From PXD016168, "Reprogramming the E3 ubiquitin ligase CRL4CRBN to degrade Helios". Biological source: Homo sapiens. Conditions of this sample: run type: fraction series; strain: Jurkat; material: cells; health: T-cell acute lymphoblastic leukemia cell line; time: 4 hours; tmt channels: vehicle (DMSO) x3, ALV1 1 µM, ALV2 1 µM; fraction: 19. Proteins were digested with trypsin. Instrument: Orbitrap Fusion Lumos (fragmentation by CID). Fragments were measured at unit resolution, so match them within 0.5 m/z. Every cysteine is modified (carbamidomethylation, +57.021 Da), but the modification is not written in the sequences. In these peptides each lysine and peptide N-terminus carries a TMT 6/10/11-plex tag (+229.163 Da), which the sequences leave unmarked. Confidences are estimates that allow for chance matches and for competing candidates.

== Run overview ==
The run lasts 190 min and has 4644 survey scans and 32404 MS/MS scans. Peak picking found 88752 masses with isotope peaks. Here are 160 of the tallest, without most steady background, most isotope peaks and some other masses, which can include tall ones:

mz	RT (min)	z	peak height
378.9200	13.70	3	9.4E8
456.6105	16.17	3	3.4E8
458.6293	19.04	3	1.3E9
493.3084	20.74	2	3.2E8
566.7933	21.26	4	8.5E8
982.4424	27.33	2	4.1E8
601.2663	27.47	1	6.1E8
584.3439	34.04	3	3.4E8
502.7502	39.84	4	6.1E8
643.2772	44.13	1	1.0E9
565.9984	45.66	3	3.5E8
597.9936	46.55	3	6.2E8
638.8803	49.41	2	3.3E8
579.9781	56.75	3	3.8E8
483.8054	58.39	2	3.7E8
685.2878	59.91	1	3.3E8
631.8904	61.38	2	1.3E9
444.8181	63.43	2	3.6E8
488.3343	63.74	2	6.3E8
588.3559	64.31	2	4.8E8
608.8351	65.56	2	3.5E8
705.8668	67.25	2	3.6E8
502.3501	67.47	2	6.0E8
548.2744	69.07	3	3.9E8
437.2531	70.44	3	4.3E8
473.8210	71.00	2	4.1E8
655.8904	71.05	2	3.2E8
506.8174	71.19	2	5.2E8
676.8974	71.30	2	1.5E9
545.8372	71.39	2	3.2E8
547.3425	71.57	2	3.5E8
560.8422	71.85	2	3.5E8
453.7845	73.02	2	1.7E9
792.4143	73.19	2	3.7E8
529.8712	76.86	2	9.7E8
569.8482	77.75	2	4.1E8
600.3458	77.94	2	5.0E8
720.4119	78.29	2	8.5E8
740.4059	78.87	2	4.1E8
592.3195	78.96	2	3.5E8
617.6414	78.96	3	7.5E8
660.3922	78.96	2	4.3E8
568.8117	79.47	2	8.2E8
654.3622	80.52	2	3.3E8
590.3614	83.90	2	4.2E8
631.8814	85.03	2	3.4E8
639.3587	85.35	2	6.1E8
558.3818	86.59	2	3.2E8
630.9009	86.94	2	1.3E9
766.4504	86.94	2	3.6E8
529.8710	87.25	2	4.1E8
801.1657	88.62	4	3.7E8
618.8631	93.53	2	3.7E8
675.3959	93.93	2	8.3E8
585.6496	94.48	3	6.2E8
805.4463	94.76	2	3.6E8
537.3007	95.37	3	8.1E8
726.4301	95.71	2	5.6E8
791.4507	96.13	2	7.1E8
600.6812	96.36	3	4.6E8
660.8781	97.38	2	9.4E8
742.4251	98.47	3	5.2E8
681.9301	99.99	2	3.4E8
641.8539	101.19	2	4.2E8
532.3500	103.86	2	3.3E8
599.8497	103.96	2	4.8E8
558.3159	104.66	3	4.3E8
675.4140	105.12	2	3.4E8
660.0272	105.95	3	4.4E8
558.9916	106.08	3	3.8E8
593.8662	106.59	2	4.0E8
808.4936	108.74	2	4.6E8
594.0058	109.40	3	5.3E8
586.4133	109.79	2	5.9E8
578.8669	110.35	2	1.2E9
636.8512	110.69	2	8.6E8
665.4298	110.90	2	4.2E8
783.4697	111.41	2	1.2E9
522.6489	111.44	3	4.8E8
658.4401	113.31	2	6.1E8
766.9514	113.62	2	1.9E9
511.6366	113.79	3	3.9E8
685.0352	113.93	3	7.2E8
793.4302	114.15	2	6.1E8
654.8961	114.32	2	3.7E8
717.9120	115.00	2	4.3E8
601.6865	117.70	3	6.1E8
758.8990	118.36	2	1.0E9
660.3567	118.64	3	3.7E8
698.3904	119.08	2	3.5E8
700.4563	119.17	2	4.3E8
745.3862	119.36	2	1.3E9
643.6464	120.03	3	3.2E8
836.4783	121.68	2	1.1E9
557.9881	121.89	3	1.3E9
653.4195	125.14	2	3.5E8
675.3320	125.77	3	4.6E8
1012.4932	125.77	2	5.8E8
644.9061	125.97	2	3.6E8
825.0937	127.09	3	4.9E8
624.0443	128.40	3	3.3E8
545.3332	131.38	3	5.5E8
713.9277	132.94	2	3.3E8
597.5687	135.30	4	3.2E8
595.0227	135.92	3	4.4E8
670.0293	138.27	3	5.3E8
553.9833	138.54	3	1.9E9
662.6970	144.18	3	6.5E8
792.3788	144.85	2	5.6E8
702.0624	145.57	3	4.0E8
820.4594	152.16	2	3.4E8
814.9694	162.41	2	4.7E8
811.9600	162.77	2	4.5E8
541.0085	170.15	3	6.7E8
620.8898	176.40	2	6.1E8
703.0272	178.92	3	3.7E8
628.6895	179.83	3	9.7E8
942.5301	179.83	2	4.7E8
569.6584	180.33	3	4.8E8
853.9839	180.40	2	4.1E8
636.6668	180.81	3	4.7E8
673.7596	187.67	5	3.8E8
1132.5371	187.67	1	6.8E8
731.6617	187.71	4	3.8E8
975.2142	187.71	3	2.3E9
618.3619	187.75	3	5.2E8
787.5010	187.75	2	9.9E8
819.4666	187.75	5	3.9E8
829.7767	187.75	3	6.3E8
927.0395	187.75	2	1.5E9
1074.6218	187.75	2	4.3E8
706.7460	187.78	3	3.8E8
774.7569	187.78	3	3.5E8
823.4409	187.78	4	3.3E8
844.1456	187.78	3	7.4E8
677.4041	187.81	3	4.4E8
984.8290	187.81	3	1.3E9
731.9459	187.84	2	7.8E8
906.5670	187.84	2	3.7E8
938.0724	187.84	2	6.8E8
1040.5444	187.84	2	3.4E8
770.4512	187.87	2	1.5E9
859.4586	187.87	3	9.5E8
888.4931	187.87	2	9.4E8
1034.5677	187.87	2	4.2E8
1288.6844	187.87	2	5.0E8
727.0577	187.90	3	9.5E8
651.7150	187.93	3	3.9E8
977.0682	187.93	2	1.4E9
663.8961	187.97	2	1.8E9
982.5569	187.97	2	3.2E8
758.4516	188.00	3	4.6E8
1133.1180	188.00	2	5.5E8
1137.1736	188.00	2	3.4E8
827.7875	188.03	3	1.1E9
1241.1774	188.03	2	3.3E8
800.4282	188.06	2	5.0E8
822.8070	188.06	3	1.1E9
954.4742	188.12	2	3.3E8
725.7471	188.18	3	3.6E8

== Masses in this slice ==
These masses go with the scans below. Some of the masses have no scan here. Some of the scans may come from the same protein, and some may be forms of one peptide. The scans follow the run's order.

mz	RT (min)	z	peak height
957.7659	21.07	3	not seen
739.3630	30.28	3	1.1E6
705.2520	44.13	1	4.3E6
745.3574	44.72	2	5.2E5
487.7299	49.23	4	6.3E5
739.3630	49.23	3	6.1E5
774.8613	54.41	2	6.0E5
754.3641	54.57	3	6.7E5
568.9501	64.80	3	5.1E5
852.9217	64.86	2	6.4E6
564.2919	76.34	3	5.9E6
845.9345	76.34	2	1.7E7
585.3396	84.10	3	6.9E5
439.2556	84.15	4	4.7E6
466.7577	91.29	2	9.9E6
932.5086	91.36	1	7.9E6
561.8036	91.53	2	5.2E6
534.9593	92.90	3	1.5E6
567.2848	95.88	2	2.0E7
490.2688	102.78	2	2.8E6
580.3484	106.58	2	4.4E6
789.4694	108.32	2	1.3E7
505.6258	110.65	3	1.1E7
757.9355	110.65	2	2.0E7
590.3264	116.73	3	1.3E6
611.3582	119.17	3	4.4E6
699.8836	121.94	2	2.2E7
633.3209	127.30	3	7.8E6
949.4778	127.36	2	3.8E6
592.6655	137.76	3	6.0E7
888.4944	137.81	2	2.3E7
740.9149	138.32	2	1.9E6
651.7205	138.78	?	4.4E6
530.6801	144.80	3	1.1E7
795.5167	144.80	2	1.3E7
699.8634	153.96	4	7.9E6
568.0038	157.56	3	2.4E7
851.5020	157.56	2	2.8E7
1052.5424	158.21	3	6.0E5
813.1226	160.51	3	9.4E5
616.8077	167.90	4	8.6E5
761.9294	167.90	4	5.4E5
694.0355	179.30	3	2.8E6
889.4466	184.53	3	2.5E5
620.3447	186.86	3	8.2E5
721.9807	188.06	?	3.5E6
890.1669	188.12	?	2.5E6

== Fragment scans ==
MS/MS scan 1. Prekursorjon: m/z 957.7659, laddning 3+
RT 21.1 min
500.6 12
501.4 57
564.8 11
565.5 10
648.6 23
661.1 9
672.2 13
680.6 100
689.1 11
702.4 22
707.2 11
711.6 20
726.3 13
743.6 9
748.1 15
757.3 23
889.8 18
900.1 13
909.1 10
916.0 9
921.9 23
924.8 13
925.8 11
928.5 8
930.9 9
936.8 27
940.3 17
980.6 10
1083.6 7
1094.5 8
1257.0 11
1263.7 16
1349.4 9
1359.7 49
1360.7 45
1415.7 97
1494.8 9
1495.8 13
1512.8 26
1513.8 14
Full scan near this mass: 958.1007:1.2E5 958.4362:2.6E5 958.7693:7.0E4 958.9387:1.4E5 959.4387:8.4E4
Top hit: SGTNHYSTSSCTPPANGTDSIM[Oxidation]ANR [90%]
Fragment matches: 680.6 -> y13++, 707.2 -> y6, 726.3 -> b5, 748.1 -> b12-H2O++, 757.3 -> b12++, 889.8 -> b15++, 980.6 -> y9, 1094.5 -> y10, 1257.0 -> b22++, 1349.4 -> b24++, 1359.7 -> y13, 1360.7 -> y13 iso1, 1494.8 -> b12-H2O, 1512.8 -> b12, 1513.8 -> b12 iso1

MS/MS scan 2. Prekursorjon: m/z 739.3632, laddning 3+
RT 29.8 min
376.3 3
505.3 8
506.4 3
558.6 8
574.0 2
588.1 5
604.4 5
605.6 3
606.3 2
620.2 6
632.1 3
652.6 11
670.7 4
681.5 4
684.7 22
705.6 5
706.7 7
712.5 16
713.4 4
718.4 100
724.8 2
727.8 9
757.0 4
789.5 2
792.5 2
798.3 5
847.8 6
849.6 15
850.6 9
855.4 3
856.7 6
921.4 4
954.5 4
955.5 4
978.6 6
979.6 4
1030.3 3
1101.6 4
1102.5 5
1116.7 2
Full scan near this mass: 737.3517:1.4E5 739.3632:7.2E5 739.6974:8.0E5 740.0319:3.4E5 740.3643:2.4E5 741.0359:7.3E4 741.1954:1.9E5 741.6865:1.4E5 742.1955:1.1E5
Top hit: SYSCQVM[Oxidation]HEGSTVEK [99%]
Fragment matches: 376.3 -> y1, 505.3 -> y2, 506.4 -> y2 iso1, 558.6 -> y8++, 604.4 -> y3, 632.1 -> y9++, 681.5 -> y10++, 684.7 -> b9++, 705.6 -> y4, 792.5 -> y5, 849.6 -> y6, 850.6 -> y6 iso1, 855.4 -> b5, 954.5 -> b6, 978.6 -> y7, 979.6 -> y7 iso1, 1101.6 -> b7

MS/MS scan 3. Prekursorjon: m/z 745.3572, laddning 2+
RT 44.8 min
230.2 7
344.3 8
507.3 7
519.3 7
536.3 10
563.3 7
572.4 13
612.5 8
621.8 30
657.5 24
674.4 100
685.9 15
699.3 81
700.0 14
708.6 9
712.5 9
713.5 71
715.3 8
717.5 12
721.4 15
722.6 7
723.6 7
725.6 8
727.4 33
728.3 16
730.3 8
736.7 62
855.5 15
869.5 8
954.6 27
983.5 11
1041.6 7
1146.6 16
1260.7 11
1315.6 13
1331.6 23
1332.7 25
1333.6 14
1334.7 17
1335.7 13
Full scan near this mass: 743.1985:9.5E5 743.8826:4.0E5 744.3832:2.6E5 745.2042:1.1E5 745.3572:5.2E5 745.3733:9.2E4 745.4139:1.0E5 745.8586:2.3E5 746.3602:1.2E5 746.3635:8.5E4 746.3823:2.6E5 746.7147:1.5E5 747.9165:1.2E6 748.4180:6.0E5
Top hit: NYNSFVSCNR [99%]
Fragment matches: 344.3 -> b1, 507.3 -> b2, 519.3 -> y4-NH3, 536.3 -> y4, 708.6 -> b4, 736.7 -> precursor-H2O++, 855.5 -> b5, 869.5 -> y7, 954.6 -> b6, 983.5 -> y8, 1041.6 -> b7, 1146.6 -> y9, 1315.6 -> b9

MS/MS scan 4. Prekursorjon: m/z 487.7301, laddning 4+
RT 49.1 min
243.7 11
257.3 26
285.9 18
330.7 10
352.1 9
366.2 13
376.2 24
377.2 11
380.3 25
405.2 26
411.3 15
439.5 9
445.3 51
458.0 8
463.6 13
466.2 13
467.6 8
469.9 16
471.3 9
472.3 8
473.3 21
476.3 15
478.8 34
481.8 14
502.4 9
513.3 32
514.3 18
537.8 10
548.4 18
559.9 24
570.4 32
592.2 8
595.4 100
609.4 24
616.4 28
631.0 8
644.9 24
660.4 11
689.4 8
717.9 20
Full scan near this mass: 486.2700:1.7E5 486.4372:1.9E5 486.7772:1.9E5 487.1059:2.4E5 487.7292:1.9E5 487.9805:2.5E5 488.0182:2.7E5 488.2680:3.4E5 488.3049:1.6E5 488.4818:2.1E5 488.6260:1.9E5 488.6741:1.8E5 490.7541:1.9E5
Top hit: FHGCVDEDVFHNSR [99%]
Fragment matches: 366.2 -> b4++, 376.2 -> y3, 478.8 -> y12+++, 502.4 -> y8++, 513.3 -> y4, 537.8 -> b7++, 559.9 -> y9++, 595.4 -> b8++, 609.4 -> y10++, 644.9 -> b9++, 660.4 -> y5, 689.4 -> y11++, 717.9 -> y12++

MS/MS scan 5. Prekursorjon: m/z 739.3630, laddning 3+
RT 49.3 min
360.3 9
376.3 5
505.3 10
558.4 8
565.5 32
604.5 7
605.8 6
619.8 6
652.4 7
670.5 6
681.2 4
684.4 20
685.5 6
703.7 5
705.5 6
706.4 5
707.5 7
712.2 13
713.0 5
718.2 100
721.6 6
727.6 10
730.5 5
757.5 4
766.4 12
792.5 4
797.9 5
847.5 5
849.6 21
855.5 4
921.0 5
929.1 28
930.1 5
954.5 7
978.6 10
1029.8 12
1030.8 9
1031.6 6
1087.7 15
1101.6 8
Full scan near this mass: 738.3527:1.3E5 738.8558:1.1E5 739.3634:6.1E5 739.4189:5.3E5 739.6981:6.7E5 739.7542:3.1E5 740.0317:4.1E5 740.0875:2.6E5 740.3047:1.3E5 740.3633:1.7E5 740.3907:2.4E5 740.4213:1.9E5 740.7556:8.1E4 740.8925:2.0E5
Same precursor as scan 2, but 19 min later. Recurring here: that scan's y1, y2, y3, y4, y5, y6, y7 and y8++.
Top hit: SYSCQVM[Oxidation]HEGSTVEK [99%]
Fragment matches: 376.3 -> y1, 505.3 -> y2, 558.4 -> y8++, 604.5 -> y3, 619.8 -> b8++, 684.4 -> b9++, 705.5 -> y4, 792.5 -> y5, 797.9 -> b12-H2O++, 847.5 -> b13-H2O++, 849.6 -> y6, 855.5 -> b5, 921.0 -> b14++, 954.5 -> b6, 978.6 -> y7, 1101.6 -> b7

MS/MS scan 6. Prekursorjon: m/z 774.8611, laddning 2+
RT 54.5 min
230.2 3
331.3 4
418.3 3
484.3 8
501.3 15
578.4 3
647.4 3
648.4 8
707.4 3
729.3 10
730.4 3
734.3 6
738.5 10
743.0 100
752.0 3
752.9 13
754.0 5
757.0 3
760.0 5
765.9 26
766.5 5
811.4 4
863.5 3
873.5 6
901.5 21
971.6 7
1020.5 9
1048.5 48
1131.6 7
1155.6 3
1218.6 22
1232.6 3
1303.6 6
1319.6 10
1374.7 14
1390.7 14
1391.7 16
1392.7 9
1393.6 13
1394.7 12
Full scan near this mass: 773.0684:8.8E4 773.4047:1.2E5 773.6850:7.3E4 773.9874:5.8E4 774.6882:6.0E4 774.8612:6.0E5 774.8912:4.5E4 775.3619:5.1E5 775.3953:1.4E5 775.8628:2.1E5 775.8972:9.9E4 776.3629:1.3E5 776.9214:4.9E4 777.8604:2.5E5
Top hit: TSCCYFPSAAR [99%]
Fragment matches: 331.3 -> b1, 418.3 -> b2, 484.3 -> y5-NH3, 501.3 -> y5, 578.4 -> b3, 648.4 -> y6, 738.5 -> b4, 765.9 -> precursor-H2O++, 811.4 -> y7, 873.5 -> a5, 901.5 -> b5, 971.6 -> y8, 1020.5 -> a6, 1048.5 -> b6, 1131.6 -> y9, 1218.6 -> y10, 1232.6 -> b8, 1303.6 -> b9, 1374.7 -> b10

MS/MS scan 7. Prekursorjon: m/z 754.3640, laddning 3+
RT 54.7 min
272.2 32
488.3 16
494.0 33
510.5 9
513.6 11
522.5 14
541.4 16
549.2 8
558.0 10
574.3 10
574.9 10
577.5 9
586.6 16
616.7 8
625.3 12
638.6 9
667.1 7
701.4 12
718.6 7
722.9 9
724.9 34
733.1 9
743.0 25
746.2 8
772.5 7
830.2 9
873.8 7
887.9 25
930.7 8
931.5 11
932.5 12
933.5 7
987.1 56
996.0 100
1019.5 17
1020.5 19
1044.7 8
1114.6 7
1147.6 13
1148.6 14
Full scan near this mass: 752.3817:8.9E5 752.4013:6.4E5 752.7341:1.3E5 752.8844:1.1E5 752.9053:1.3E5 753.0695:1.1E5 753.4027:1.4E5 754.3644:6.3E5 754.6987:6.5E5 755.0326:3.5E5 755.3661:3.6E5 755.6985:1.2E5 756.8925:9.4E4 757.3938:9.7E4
Top hit: VLVCGGNGGAGASCFHSEPR [99%]
Fragment matches: 272.2 -> y2, 488.3 -> y4, 494.0 -> b8++, 510.5 -> y8++, 522.5 -> b9++, 541.4 -> b3, 558.0 -> b10++, 574.3 -> y10++, 577.5 -> b11-H2O++, 586.6 -> b11++, 625.3 -> y5, 638.6 -> y12++, 667.1 -> y13++, 701.4 -> b4, 772.5 -> y6, 887.9 -> b16++, 932.5 -> y7, 933.5 -> y7 iso1, 1019.5 -> y8, 1114.6 -> b10, 1147.6 -> y10

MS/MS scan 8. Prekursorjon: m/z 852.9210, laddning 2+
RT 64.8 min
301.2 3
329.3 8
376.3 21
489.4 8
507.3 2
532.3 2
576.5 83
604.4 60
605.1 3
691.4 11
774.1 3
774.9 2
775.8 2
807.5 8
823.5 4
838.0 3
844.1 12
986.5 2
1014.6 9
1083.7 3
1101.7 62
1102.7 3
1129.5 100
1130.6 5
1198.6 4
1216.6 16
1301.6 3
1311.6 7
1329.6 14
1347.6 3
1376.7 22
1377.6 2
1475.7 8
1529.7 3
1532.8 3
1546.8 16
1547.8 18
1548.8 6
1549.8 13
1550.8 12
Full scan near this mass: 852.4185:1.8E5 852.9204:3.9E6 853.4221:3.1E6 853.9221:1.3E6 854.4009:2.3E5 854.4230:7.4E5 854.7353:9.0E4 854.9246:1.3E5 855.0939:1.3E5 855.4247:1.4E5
Top hit: VCDSCYDSIK [99%]
Fragment matches: 301.2 -> a1, 329.3 -> b1, 376.3 -> y1, 489.4 -> y2 or b2, 576.5 -> y3, 604.4 -> b3, 691.4 -> b4 or y4, 823.5 -> a5, 844.1 -> precursor-H2O++, 986.5 -> a6, 1014.6 -> y6, 1083.7 -> y7-H2O, 1101.7 -> y7, 1102.7 -> y7 iso1, 1129.5 -> b7, 1130.6 -> b7 iso1, 1216.6 -> y8, 1301.6 -> a9, 1311.6 -> b9-H2O, 1329.6 -> b9, 1376.7 -> y9, 1377.6 -> y9 iso1

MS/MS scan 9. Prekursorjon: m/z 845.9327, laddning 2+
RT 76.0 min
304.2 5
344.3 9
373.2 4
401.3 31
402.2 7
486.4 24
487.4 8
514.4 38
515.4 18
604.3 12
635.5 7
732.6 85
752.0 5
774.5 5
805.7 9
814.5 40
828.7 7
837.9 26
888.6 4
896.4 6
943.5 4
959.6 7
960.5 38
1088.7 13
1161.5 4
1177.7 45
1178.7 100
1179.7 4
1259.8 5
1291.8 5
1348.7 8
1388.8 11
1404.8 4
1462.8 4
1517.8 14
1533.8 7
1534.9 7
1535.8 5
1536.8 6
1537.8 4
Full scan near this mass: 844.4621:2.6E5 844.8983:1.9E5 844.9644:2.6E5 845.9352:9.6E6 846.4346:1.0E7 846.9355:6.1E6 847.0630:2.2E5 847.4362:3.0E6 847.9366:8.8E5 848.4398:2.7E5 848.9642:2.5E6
Top hit: NGIPYLNQEEER [99%]
Fragment matches: 304.2 -> y2, 344.3 -> b1, 373.2 -> a2, 401.3 -> b2, 402.2 -> b2 iso1, 486.4 -> a3, 514.4 -> b3, 774.5 -> b5, 837.9 -> precursor-NH3++, 1177.7 -> y9

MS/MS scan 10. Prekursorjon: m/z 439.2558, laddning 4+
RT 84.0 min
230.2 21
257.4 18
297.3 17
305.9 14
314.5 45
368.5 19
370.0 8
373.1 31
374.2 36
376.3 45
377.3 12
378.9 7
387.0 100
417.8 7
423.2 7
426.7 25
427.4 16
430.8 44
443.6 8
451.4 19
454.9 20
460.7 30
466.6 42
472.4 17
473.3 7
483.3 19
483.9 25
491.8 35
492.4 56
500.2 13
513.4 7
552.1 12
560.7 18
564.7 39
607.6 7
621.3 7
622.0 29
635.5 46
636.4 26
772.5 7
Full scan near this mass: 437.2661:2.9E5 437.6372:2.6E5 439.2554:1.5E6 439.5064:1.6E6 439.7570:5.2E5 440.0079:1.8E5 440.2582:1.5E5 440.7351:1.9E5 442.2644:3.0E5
Top hit: ELYHILENHK [99%]
Fragment matches: 257.4 -> y2++, 314.5 -> y3++, 374.2 -> y7+++, 376.3 -> y1, 377.3 -> y1 iso1, 378.9 -> y4++, 387.0 -> b4++, 443.6 -> b5++, 472.4 -> b2, 473.3 -> b2 iso1, 491.8 -> y6++, 500.2 -> b6++, 513.4 -> y2, 560.7 -> y7++, 564.7 -> b7++, 621.3 -> b8++, 635.5 -> b3, 772.5 -> b4

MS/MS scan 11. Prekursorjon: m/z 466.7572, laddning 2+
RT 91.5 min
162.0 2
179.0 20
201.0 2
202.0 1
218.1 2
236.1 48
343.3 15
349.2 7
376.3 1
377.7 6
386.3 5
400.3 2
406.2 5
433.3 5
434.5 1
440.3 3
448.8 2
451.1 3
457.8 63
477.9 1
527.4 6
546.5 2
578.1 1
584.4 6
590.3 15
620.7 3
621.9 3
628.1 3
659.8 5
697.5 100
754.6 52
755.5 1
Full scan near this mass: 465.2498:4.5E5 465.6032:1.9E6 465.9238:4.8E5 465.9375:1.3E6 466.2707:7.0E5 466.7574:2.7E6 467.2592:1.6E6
Top hit: LPSGLGC [99%]
Fragment matches: 162.0 -> y1-NH3, 179.0 -> y1, 218.1 -> y2-H2O, 236.1 -> y2, 343.3 -> b1, 349.2 -> y3, 406.2 -> y4, 440.3 -> b2, 457.8 -> precursor-H2O++, 527.4 -> b3, 584.4 -> b4, 590.3 -> y6, 697.5 -> b5, 754.6 -> b6, 755.5 -> b6 iso1

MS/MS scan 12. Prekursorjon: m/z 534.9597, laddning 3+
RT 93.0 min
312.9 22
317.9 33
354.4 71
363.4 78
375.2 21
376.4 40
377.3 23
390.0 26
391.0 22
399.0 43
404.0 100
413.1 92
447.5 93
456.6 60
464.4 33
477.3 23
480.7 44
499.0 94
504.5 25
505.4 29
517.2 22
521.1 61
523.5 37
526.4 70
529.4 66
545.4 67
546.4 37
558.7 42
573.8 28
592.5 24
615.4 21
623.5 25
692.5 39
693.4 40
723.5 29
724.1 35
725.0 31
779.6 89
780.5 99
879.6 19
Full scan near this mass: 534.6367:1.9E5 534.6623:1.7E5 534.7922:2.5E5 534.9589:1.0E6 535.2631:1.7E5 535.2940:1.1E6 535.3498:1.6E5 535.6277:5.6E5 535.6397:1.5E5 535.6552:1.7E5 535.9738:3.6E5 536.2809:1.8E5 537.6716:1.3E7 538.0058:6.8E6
Top hit: PHCTVSFGLLSR [99%]
Fragment matches: 312.9 -> b3++, 363.4 -> b4++, 375.2 -> y3, 413.1 -> b5++, 456.6 -> b6++, 464.4 -> b2, 545.4 -> y5, 558.7 -> b8++, 692.5 -> y6, 779.6 -> y7

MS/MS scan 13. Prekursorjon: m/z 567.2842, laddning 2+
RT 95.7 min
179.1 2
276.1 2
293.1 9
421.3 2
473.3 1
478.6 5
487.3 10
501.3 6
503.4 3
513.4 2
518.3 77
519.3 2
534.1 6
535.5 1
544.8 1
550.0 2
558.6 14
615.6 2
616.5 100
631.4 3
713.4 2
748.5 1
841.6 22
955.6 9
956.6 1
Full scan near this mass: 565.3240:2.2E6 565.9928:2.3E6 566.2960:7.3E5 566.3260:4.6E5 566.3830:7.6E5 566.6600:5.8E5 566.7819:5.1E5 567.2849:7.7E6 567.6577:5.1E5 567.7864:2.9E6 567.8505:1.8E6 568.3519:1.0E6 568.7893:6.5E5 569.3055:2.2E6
Top hit: SWLPQNC [99%]
Fragment matches: 293.1 -> y2, 421.3 -> y3, 501.3 -> y4-NH3, 503.4 -> b2, 518.3 -> y4, 519.3 -> y4 iso1, 558.6 -> precursor-H2O++, 616.5 -> b3, 631.4 -> y5, 841.6 -> b5, 955.6 -> b6, 956.6 -> b6 iso1

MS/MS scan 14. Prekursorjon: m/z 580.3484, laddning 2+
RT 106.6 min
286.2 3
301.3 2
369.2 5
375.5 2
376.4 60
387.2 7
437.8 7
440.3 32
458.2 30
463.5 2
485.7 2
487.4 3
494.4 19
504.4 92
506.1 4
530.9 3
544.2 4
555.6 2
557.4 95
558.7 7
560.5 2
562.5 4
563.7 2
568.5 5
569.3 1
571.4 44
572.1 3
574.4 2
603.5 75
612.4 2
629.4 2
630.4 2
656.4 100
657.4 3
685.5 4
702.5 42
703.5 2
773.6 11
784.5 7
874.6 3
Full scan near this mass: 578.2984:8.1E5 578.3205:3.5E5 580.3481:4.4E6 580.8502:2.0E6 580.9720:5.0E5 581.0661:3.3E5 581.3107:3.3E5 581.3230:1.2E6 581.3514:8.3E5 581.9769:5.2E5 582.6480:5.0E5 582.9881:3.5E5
Top hit: no peptide assigned

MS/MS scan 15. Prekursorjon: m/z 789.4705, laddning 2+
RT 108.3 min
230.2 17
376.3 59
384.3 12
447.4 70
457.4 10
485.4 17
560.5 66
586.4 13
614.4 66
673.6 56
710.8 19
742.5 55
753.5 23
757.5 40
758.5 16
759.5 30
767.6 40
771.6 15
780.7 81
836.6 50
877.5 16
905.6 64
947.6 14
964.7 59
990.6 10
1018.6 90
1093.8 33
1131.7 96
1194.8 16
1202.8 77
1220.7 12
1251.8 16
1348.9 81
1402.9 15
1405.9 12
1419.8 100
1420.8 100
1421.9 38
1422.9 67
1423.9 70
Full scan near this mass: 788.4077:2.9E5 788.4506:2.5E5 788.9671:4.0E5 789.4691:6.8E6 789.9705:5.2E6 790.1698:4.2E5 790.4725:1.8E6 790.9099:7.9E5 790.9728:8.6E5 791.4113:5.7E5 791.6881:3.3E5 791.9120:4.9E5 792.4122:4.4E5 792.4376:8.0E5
Top hit: PGTEQYLLAK [99%]
Fragment matches: 376.3 -> y1, 384.3 -> b2, 447.4 -> y2, 457.4 -> a3, 485.4 -> b3, 560.5 -> y3, 586.4 -> a4, 614.4 -> b4, 673.6 -> y4, 742.5 -> b5, 780.7 -> precursor-H2O++, 836.6 -> y5, 877.5 -> a6, 905.6 -> b6, 947.6 -> y6-NH3, 964.7 -> y6, 990.6 -> a7, 1018.6 -> b7, 1093.8 -> y7, 1131.7 -> b8, 1194.8 -> y8, 1202.8 -> b9, 1251.8 -> y9

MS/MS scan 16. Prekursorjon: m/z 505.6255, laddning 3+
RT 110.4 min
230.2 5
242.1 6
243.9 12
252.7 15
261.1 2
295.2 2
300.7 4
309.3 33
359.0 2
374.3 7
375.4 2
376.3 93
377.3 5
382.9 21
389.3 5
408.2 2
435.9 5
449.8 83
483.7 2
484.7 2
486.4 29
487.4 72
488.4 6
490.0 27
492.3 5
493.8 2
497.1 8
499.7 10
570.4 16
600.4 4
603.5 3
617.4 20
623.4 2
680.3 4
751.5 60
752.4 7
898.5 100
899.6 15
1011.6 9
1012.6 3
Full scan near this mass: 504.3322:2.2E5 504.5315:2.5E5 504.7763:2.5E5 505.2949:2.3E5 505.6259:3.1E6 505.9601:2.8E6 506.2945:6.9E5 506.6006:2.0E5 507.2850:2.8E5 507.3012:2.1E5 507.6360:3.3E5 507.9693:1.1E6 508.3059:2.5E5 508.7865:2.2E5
Top hit: ETYGAFLQK [99%]
Fragment matches: 252.7 -> y2++, 309.3 -> y3++, 376.3 -> y1, 377.3 -> y1 iso1, 382.9 -> y4++, 449.8 -> b6++, 486.4 -> y2-H2O, 487.4 -> y2-NH3, 488.4 -> y2-NH3 iso1, 499.7 -> precursor-H2O+++, 600.4 -> y3-NH3, 617.4 -> y3, 623.4 -> b3, 680.3 -> b4, 751.5 -> b5, 752.4 -> b5 iso1, 898.5 -> b6, 899.6 -> b6 iso1, 1011.6 -> b7, 1012.6 -> b7 iso1

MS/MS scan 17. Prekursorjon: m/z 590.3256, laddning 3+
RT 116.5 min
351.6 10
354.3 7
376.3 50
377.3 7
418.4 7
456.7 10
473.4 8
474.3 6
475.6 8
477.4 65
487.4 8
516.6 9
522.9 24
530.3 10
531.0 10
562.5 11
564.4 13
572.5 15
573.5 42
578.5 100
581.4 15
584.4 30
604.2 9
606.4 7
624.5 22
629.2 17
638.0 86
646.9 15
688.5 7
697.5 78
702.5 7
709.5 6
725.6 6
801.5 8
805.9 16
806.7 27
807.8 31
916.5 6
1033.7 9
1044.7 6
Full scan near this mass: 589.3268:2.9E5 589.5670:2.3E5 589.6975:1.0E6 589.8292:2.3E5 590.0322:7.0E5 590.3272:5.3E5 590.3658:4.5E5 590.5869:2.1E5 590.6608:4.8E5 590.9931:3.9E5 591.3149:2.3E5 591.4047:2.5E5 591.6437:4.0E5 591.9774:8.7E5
Top hit: TGQWVDGATFTK [99%]
Fragment matches: 376.3 -> y1, 377.3 -> y1 iso1, 418.4 -> y6-H2O++, 477.4 -> y2, 487.4 -> b7++, 516.6 -> b3, 522.9 -> b8++, 564.4 -> b9-H2O++, 573.5 -> b9++, 584.4 -> precursor-H2O+++, 606.4 -> y3-H2O, 624.5 -> y3, 638.0 -> b10-H2O++, 646.9 -> b10++, 688.5 -> b11-H2O++, 697.5 -> b11++, 702.5 -> b4, 725.6 -> y4, 801.5 -> b5, 916.5 -> b6, 1044.7 -> b8

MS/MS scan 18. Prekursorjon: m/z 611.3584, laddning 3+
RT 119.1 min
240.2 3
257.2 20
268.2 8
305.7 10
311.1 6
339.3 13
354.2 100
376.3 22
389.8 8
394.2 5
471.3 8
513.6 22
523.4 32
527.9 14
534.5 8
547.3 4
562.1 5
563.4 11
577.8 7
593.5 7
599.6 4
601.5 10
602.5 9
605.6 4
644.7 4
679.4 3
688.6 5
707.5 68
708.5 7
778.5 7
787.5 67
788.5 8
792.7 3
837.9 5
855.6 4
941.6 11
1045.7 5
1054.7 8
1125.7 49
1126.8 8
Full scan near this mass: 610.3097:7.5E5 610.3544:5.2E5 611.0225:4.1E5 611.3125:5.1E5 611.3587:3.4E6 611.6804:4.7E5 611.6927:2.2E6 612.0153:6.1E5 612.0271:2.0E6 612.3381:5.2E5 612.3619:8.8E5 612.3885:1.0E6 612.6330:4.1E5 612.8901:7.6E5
Top hit: SGNLWPGLAPPHK [99%]
Fragment matches: 257.2 -> y2++, 305.7 -> y3++, 354.2 -> y4++, 376.3 -> y1, 389.8 -> y5++, 513.6 -> y2, 523.4 -> y8++, 527.9 -> b8++, 563.4 -> b9++, 593.5 -> y3-NH3, 601.5 -> b4, 605.6 -> precursor-H2O+++, 707.5 -> y4, 708.5 -> y4 iso1, 778.5 -> y5, 787.5 -> b5, 788.5 -> b5 iso1, 941.6 -> b7, 1045.7 -> y8, 1054.7 -> b8, 1125.7 -> b9, 1126.8 -> b9 iso1

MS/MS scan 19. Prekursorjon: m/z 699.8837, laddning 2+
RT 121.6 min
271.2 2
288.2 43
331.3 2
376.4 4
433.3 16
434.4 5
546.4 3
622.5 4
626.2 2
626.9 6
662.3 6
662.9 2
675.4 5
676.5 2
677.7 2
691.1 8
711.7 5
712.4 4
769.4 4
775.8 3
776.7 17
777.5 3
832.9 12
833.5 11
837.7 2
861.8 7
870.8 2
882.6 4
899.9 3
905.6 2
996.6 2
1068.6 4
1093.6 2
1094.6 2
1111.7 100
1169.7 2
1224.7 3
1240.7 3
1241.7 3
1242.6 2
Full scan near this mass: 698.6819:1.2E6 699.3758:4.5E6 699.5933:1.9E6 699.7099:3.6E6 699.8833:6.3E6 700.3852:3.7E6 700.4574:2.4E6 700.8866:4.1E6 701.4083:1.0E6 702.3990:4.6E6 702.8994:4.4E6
Top hit: TYQFLNDIR [99%]
Fragment matches: 271.2 -> y2-NH3, 288.2 -> y2, 331.3 -> b1, 622.5 -> b3, 691.1 -> precursor-H2O++, 769.4 -> b4, 882.6 -> b5, 905.6 -> y7, 996.6 -> b6, 1068.6 -> y8, 1093.6 -> b7-H2O, 1094.6 -> b7-NH3, 1111.7 -> b7, 1224.7 -> b8

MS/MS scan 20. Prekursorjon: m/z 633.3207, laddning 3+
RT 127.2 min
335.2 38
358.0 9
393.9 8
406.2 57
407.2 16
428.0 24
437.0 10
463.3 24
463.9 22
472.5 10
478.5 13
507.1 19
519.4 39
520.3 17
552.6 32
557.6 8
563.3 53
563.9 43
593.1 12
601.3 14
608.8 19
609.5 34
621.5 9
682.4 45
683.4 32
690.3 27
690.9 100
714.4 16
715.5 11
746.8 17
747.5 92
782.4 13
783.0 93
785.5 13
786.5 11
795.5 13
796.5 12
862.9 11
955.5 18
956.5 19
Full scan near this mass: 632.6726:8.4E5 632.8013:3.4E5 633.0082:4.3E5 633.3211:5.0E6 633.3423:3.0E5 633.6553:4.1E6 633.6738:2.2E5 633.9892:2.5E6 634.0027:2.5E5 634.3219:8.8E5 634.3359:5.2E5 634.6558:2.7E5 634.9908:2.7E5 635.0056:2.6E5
Top hit: ANDAIASACLYIACR [99%]
Fragment matches: 335.2 -> y2, 406.2 -> y3, 407.2 -> y3 iso1, 428.0 -> b7-H2O++, 437.0 -> b7++, 463.3 -> b8-H2O++, 472.5 -> b8++, 478.5 -> y7++, 519.4 -> y4, 520.3 -> y4 iso1, 552.6 -> b9++, 557.6 -> y9++, 593.1 -> y10++, 601.3 -> b4, 608.8 -> b10++, 682.4 -> y5, 690.3 -> b11++, 714.4 -> b5, 746.8 -> b12++, 782.4 -> b13++, 785.5 -> b6, 795.5 -> y6, 862.9 -> b14++, 955.5 -> y7

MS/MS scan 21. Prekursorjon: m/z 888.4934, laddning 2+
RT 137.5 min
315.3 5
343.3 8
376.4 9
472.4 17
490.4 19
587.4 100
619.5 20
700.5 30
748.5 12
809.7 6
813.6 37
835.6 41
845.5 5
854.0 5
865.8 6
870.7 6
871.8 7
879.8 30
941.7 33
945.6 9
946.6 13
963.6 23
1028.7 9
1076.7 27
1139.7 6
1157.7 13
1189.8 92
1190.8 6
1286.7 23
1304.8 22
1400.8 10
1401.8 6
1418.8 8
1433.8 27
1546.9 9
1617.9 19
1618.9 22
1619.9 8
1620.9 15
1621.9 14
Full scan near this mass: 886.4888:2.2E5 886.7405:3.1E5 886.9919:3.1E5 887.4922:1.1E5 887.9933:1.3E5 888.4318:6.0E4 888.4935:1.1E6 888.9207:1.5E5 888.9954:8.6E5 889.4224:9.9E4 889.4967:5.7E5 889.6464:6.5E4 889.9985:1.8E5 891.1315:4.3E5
Top hit: IEDLLQSEENK [99%]
Fragment matches: 315.3 -> a1, 343.3 -> b1, 376.4 -> y1, 472.4 -> b2, 490.4 -> y2, 587.4 -> b3, 619.5 -> y3, 700.5 -> b4, 748.5 -> y4, 813.6 -> b5, 835.6 -> y5, 879.8 -> precursor-H2O++, 941.7 -> b6, 945.6 -> y6-H2O, 946.6 -> y6-NH3, 963.6 -> y6, 1028.7 -> b7, 1076.7 -> y7, 1139.7 -> b8-H2O, 1157.7 -> b8, 1189.8 -> y8, 1190.8 -> y8 iso1, 1286.7 -> b9, 1304.8 -> y9, 1400.8 -> b10, 1401.8 -> b10 iso1, 1433.8 -> y10

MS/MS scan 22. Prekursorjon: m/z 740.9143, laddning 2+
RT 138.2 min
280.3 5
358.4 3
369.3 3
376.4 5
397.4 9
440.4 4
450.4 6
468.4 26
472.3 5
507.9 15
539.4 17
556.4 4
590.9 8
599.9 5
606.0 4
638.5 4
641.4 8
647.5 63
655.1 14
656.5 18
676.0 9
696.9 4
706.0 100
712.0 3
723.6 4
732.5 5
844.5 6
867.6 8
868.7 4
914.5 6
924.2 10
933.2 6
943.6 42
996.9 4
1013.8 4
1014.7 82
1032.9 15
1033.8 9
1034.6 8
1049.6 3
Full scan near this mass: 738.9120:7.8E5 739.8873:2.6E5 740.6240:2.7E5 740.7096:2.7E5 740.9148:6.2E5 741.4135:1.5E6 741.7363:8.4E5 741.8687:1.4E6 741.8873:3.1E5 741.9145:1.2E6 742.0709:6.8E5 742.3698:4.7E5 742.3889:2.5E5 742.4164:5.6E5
Top hit: not identified

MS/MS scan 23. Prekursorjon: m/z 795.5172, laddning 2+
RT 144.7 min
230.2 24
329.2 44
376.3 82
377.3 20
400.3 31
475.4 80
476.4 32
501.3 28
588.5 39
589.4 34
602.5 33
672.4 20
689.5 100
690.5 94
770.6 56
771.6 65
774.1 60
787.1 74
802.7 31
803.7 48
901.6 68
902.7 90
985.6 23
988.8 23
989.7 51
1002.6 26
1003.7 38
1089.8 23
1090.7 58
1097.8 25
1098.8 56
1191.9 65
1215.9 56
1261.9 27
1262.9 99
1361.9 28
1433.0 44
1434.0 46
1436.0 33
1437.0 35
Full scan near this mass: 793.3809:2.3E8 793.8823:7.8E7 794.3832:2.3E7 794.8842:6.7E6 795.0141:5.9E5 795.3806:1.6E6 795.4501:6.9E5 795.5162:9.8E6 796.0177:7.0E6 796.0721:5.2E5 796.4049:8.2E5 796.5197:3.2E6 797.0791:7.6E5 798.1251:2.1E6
Top hit: VATTSVITIVK [99%]
Fragment matches: 329.2 -> b1, 376.3 -> y1, 377.3 -> y1 iso1, 400.3 -> b2, 475.4 -> y2, 476.4 -> y2 iso1, 501.3 -> b3, 588.5 -> y3, 602.5 -> b4, 672.4 -> y4-NH3 or b5-NH3, 689.5 -> y4, 770.6 -> b6-H2O, 802.7 -> y5, 901.6 -> y6, 985.6 -> b8-NH3, 988.8 -> y7, 1002.6 -> b8, 1089.8 -> y8, 1097.8 -> b9-H2O, 1261.9 -> y10

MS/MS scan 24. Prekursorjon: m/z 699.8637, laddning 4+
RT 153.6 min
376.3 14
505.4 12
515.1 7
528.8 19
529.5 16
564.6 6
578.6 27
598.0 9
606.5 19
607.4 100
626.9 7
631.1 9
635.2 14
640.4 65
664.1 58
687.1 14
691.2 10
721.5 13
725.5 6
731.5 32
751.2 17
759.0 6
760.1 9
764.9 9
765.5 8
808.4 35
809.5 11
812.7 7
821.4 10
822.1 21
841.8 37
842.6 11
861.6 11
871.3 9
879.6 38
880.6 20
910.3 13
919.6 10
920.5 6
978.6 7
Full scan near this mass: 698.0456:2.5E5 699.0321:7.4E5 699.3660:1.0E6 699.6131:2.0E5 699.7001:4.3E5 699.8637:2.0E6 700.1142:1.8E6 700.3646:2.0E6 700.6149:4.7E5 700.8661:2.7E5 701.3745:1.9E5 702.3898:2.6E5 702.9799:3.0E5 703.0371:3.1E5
Top hit: TLSCLDHVISYYHVASDTEK [99%]
Fragment matches: 376.3 -> y1, 505.4 -> y2, 528.8 -> b7++, 578.6 -> b8++, 606.5 -> y3, 607.4 -> b13+++, 626.9 -> y14+++, 635.2 -> b9++, 664.1 -> b15+++, 721.5 -> y4, 731.5 -> b17+++, 751.2 -> b11-H2O++, 760.1 -> b11++, 764.9 -> y11++ or b18+++, 808.4 -> y5, 809.5 -> y5 iso1, 821.4 -> y12++, 841.8 -> b12++, 871.3 -> y13++, 879.6 -> y6, 880.6 -> y6 iso1, 910.3 -> b13++, 919.6 -> b6, 920.5 -> b6 iso1, 978.6 -> y7

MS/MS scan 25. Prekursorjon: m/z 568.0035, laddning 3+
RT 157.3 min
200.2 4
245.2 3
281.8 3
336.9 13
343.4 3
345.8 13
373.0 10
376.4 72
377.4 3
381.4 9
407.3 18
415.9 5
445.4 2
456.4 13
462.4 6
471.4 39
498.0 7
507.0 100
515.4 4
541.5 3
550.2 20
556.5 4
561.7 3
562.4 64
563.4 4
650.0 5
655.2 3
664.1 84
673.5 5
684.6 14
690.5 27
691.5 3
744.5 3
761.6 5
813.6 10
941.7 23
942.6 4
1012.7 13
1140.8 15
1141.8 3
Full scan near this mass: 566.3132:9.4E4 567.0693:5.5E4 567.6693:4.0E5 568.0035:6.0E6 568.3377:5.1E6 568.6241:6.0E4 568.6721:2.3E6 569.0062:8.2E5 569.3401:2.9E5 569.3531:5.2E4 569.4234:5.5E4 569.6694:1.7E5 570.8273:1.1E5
Top hit: ILLDEQAQWK [99%]
Fragment matches: 281.8 -> y2++, 343.4 -> b1, 345.8 -> y3++, 376.4 -> y1, 377.4 -> y1 iso1, 381.4 -> y4++, 407.3 -> b5++, 445.4 -> y5++, 456.4 -> b2, 462.4 -> b6-H2O++, 471.4 -> b6++, 498.0 -> b7-H2O++, 507.0 -> b7++, 541.5 -> a3, 562.4 -> y2, 563.4 -> y2 iso1, 655.2 -> b9-H2O++, 664.1 -> b9++, 673.5 -> y3-NH3, 684.6 -> b4, 690.5 -> y3, 691.5 -> y3 iso1, 744.5 -> y4-NH3, 761.6 -> y4, 813.6 -> b5, 941.7 -> b6, 942.6 -> b6 iso1, 1012.7 -> b7, 1140.8 -> b8, 1141.8 -> b8 iso1

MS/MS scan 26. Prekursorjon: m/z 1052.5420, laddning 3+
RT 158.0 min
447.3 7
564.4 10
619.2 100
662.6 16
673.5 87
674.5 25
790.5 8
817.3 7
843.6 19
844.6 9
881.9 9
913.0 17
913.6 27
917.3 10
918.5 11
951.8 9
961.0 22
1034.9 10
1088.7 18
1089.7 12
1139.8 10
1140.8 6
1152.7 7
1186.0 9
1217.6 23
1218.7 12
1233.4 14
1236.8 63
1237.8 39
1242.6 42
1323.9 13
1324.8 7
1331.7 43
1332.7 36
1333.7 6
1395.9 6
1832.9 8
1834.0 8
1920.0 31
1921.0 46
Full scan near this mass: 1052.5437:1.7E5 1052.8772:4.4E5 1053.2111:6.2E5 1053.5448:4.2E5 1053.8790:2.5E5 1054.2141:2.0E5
Top hit: MDSNIQGIENPGFEASPPAQGIPEAK [90%]
Fragment matches: 447.3 -> y2, 619.2 -> y10++, 662.6 -> y11++, 673.5 -> y4, 674.5 -> y4 iso1, 790.5 -> b5, 817.3 -> b13++, 843.6 -> y6, 844.6 -> y6 iso1, 913.0 -> y16++, 917.3 -> b15++, 918.5 -> b6, 951.8 -> b16-H2O++, 961.0 -> b16++ or y17-H2O++, 1034.9 -> y18++, 1088.7 -> b8, 1089.7 -> b8 iso1, 1139.8 -> y9, 1140.8 -> y9 iso1, 1186.0 -> b21++, 1217.6 -> b9, 1218.7 -> b9 iso1, 1233.4 -> b22-H2O++, 1236.8 -> y10, 1237.8 -> y10 iso1, 1242.6 -> b22++, 1323.9 -> y11, 1324.8 -> y11 iso1, 1331.7 -> b10, 1332.7 -> b10 iso1, 1832.9 -> b15, 1834.0 -> b15 iso1, 1920.0 -> b16, 1921.0 -> b16 iso1

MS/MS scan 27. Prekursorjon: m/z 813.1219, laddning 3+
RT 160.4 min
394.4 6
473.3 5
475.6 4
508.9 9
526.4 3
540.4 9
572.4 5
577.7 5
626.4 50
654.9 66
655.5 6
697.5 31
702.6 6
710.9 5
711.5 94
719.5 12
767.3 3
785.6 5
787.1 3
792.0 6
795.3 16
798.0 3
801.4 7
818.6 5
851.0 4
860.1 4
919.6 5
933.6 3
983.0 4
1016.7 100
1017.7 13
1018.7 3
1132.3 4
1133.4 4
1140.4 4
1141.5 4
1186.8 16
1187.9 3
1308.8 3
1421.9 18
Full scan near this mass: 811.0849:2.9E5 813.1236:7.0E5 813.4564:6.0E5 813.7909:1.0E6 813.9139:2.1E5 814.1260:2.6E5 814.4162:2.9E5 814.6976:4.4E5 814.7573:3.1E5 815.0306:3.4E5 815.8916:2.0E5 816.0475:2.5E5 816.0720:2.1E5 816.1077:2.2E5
Top hit: KAEYEGDGIPTVFVAVAGR [99%]
Fragment matches: 394.4 -> b3++, 473.3 -> y5, 508.9 -> y10++, 540.4 -> b5++, 572.4 -> y6, 626.4 -> b7++, 654.9 -> b8++, 711.5 -> b9++, 719.5 -> y7, 818.6 -> y8, 860.1 -> b12++, 919.6 -> y9, 1016.7 -> y10, 1017.7 -> y10 iso1, 1132.3 -> b18++, 1186.8 -> y12, 1187.9 -> y12 iso1, 1308.8 -> b8, 1421.9 -> b9

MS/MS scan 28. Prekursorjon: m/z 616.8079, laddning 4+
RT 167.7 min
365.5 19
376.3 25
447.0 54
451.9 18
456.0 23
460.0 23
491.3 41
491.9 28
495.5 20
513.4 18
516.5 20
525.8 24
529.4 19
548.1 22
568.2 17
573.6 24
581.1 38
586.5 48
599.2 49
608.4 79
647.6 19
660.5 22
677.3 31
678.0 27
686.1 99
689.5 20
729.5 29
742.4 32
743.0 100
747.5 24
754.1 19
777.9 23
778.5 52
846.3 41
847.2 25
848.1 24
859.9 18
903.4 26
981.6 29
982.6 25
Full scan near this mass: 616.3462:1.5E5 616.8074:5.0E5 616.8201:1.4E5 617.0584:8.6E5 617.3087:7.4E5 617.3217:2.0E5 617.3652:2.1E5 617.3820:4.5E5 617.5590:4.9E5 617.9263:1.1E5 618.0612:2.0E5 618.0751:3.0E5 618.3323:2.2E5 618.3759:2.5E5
Top hit: VSIMSYALQAEMNHFHSNR [99%]
Fragment matches: 376.3 -> y3, 495.5 -> y12+++ or y4-H2O, 513.4 -> y4, 529.4 -> b3, 573.6 -> y14+++, 586.5 -> y9++, 647.6 -> b10++, 660.5 -> y5 or b4, 686.1 -> y11++, 729.5 -> b5-H2O, 742.4 -> y12++, 747.5 -> b5, 777.9 -> y13++ or b12++, 903.4 -> b14++ or y15++, 981.6 -> b7

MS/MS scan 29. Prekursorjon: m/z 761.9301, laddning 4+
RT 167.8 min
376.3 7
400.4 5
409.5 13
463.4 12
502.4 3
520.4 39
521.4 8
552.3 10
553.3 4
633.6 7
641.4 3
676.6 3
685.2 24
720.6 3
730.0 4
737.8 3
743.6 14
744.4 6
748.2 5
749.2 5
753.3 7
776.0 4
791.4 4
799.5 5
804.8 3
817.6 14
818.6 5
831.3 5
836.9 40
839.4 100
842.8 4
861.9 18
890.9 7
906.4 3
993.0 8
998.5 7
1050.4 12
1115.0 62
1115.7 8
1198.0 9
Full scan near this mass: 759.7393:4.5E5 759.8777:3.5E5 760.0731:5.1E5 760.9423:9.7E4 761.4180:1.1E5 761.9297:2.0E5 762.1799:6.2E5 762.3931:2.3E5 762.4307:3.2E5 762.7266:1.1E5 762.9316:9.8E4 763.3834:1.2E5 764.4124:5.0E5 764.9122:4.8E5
Top hit: KQPPQIESFYPPLDEPSIGSK [90%]
Fragment matches: 376.3 -> y1, 409.5 -> y6++, 463.4 -> y2, 502.4 -> y3-H2O, 520.4 -> y3, 521.4 -> y3 iso1, 633.6 -> y4, 685.2 -> y11++, 720.6 -> y5, 799.5 -> y6-H2O, 817.6 -> y6, 818.6 -> y6 iso1, 839.4 -> b10++, 993.0 -> b13++, 1050.4 -> b14++, 1115.0 -> b15++, 1198.0 -> b17-H2O++ or b17-NH3++

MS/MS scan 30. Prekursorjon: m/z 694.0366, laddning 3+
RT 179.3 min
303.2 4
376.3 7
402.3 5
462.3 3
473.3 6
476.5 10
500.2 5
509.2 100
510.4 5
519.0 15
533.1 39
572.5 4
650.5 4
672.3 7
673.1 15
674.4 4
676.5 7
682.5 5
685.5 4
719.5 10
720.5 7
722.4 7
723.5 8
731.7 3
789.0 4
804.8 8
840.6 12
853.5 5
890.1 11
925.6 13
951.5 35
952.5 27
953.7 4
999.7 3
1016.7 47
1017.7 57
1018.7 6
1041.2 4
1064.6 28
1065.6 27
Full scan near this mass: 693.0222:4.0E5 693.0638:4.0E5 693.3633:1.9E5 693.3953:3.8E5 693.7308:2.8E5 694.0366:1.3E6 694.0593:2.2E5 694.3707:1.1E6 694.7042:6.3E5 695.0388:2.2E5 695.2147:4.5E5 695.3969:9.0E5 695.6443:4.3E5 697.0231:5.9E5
Relative to scan 27, this peptide measures about 357.26 Da lighter. Shared peaks include scan 27's y5, y6, y7, y10 and y10++. Shifted by that mass, divided by the ion's charge: that scan's b8 to 951.5 (b7 here), b8++ to 476.5 (b7++ here), b9 to 1064.6 (b8 here), b9++ to 533.1 (b8++ here).
Top hit: AEYEGDGIPTVFVAVAGR [99%]
Fragment matches: 303.2 -> y3, 473.3 -> y5, 476.5 -> b7++, 509.2 -> y10++, 533.1 -> b8++, 572.5 -> y6, 719.5 -> y7, 722.4 -> b4, 951.5 -> b7, 952.5 -> b7 iso1, 1016.7 -> y10, 1064.6 -> b8

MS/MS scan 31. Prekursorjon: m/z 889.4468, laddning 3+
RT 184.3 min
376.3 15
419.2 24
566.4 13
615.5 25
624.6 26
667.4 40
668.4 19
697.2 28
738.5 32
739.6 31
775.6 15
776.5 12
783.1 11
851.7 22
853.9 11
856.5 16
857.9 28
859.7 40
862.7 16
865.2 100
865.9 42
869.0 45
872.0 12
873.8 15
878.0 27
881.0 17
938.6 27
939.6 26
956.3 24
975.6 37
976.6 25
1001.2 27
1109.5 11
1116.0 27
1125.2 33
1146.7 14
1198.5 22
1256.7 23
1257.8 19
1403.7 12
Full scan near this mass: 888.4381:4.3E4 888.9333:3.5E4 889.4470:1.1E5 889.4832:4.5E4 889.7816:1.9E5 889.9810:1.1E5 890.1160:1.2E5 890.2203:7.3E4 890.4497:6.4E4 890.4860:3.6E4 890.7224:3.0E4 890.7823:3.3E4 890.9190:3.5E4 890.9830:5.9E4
Top hit: QFAAQTVGNTYGNFSLATM[Oxidation]FPR [90%]
Fragment matches: 419.2 -> y3, 566.4 -> y4, 624.6 -> b10++, 667.4 -> y5, 668.4 -> y5 iso1, 697.2 -> b11-H2O++, 738.5 -> y6, 775.6 -> b5, 865.2 -> b14++, 938.6 -> y8, 956.3 -> b16-H2O++, 975.6 -> b7, 976.6 -> b7 iso1, 1146.7 -> b9, 1198.5 -> b20++, 1256.7 -> y11, 1257.8 -> y11 iso1

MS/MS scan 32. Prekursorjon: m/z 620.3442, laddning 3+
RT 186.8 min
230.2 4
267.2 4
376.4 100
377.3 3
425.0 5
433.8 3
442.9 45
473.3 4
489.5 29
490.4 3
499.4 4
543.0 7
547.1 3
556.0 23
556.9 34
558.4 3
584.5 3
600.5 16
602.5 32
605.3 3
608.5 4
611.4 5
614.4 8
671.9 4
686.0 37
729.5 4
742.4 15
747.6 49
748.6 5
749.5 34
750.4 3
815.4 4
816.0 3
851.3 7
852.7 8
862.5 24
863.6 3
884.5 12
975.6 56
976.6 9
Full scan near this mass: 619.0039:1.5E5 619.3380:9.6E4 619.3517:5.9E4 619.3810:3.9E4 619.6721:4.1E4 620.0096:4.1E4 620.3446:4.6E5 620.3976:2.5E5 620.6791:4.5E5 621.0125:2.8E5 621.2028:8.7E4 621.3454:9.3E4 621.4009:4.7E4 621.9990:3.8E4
Top hit: CLMDLLHEELK [99%]
Fragment matches: 376.4 -> y1, 377.3 -> y1 iso1, 433.8 -> y5-H2O++, 442.9 -> y5++, 489.5 -> y2, 499.4 -> y6++, 547.1 -> y7-H2O++, 556.0 -> y7++, 556.9 -> b7++, 600.5 -> y3-H2O, 614.4 -> precursor-H2O+++, 686.0 -> b9++, 729.5 -> y4-H2O, 742.4 -> b10++, 747.6 -> y4, 748.6 -> y4 iso1, 749.5 -> b4, 750.4 -> b4 iso1, 862.5 -> b5, 863.6 -> b5 iso1, 884.5 -> y5, 975.6 -> b6, 976.6 -> b6 iso1

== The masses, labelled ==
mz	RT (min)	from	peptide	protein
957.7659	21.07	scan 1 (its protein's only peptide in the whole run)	SGTNHYSTSSCTPPANGTDSIM[Oxidation]ANR	TCF4 (rests on one peptide)
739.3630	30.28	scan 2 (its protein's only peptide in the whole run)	SYSCQVM[Oxidation]HEGSTVEK	IGLL1 (rests on one peptide)
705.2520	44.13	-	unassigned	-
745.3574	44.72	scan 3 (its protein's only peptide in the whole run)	NYNSFVSCNR	LRRCC1 (rests on one peptide)
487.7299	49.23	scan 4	FHGCVDEDVFHNSR	STON2
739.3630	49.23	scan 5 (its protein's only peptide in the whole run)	SYSCQVM[Oxidation]HEGSTVEK	IGLL1 (rests on one peptide)
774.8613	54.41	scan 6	TSCCYFPSAAR	CPD
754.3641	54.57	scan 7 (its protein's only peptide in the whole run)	VLVCGGNGGAGASCFHSEPR	MTG2 (rests on one peptide)
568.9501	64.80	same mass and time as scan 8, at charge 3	VCDSCYDSIK	WDFY1
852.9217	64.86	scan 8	VCDSCYDSIK	WDFY1
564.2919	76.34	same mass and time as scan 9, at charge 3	NGIPYLNQEEER	PARN
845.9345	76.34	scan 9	NGIPYLNQEEER	PARN
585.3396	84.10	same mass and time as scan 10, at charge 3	ELYHILENHK	SIX6
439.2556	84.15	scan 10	ELYHILENHK	SIX6
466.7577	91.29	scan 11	LPSGLGC	PAICS
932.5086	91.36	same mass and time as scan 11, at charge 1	LPSGLGC	PAICS
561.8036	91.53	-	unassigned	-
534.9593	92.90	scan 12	PHCTVSFGLLSR	WDR7
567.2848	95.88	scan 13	SWLPQNC	PAICS
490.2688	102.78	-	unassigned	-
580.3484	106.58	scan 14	unassigned	-
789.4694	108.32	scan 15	PGTEQYLLAK	SNX9
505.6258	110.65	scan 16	ETYGAFLQK	EXOC7
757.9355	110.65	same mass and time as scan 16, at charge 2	ETYGAFLQK	EXOC7
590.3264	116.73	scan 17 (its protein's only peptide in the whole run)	TGQWVDGATFTK	CLEC2B (rests on one peptide)
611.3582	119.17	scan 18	SGNLWPGLAPPHK	USP33
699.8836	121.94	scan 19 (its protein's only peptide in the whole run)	TYQFLNDIR	RRP36 (rests on one peptide)
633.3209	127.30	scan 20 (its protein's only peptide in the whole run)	ANDAIASACLYIACR	GTF2B (rests on one peptide)
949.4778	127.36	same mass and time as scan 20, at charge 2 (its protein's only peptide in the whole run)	ANDAIASACLYIACR	GTF2B (rests on one peptide)
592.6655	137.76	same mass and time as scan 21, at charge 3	IEDLLQSEENK	PARN
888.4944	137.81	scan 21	IEDLLQSEENK	PARN
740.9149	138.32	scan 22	unassigned	-
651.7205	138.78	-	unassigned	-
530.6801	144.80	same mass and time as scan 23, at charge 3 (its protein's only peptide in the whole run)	VATTSVITIVK	MAFK (rests on one peptide)
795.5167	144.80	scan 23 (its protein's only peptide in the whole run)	VATTSVITIVK	MAFK (rests on one peptide)
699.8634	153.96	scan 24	TLSCLDHVISYYHVASDTEK	EXOC7
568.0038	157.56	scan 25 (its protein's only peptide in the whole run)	ILLDEQAQWK	ICAM2 (rests on one peptide)
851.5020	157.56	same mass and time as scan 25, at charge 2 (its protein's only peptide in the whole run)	ILLDEQAQWK	ICAM2 (rests on one peptide)
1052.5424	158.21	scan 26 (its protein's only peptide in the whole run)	MDSNIQGIENPGFEASPPAQGIPEAK	VSIR (rests on one peptide)
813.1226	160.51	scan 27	KAEYEGDGIPTVFVAVAGR	PAICS
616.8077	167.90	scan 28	VSIMSYALQAEMNHFHSNR	SNX9
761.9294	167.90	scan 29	KQPPQIESFYPPLDEPSIGSK	NBN
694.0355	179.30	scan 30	AEYEGDGIPTVFVAVAGR	PAICS
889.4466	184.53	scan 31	QFAAQTVGNTYGNFSLATM[Oxidation]FPR	UBXN4
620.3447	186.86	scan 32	CLMDLLHEELK	USP33
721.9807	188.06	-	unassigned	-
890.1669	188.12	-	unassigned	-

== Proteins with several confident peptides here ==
- Scans 9 and 21: 2 peptides of Poly(A)-specific ribonuclease PARN (PARN, O95453). These scans cover residues 129-140 and 188-198 of its 639 residues.
- Scans 11, 13, 27 and 30: 4 peptides of Bifunctional phosphoribosylaminoimidazole carboxylase/phosphoribosylaminoimidazole succinocarboxamide synthetase (PAICS, P22234). These scans cover residues 179-185, 313-331 and 368-374 of its 425 residues.
- Scans 15 and 28: 2 peptides of Sorting nexin-9 (SNX9, Q9Y5X1). These scans cover residues 214-223 and 541-559 of its 595 residues.
- Scans 16 and 24: 2 peptides of Exocyst complex component 7 (EXOC7, Q9UPT5). These scans cover residues 80-99 and 694-702 of its 735 residues.
- Scans 18 and 32: 2 peptides of Ubiquitin carboxyl-terminal hydrolase 33 (USP33, Q8TEY7). These scans cover residues 278-288 and 443-455 of its 942 residues.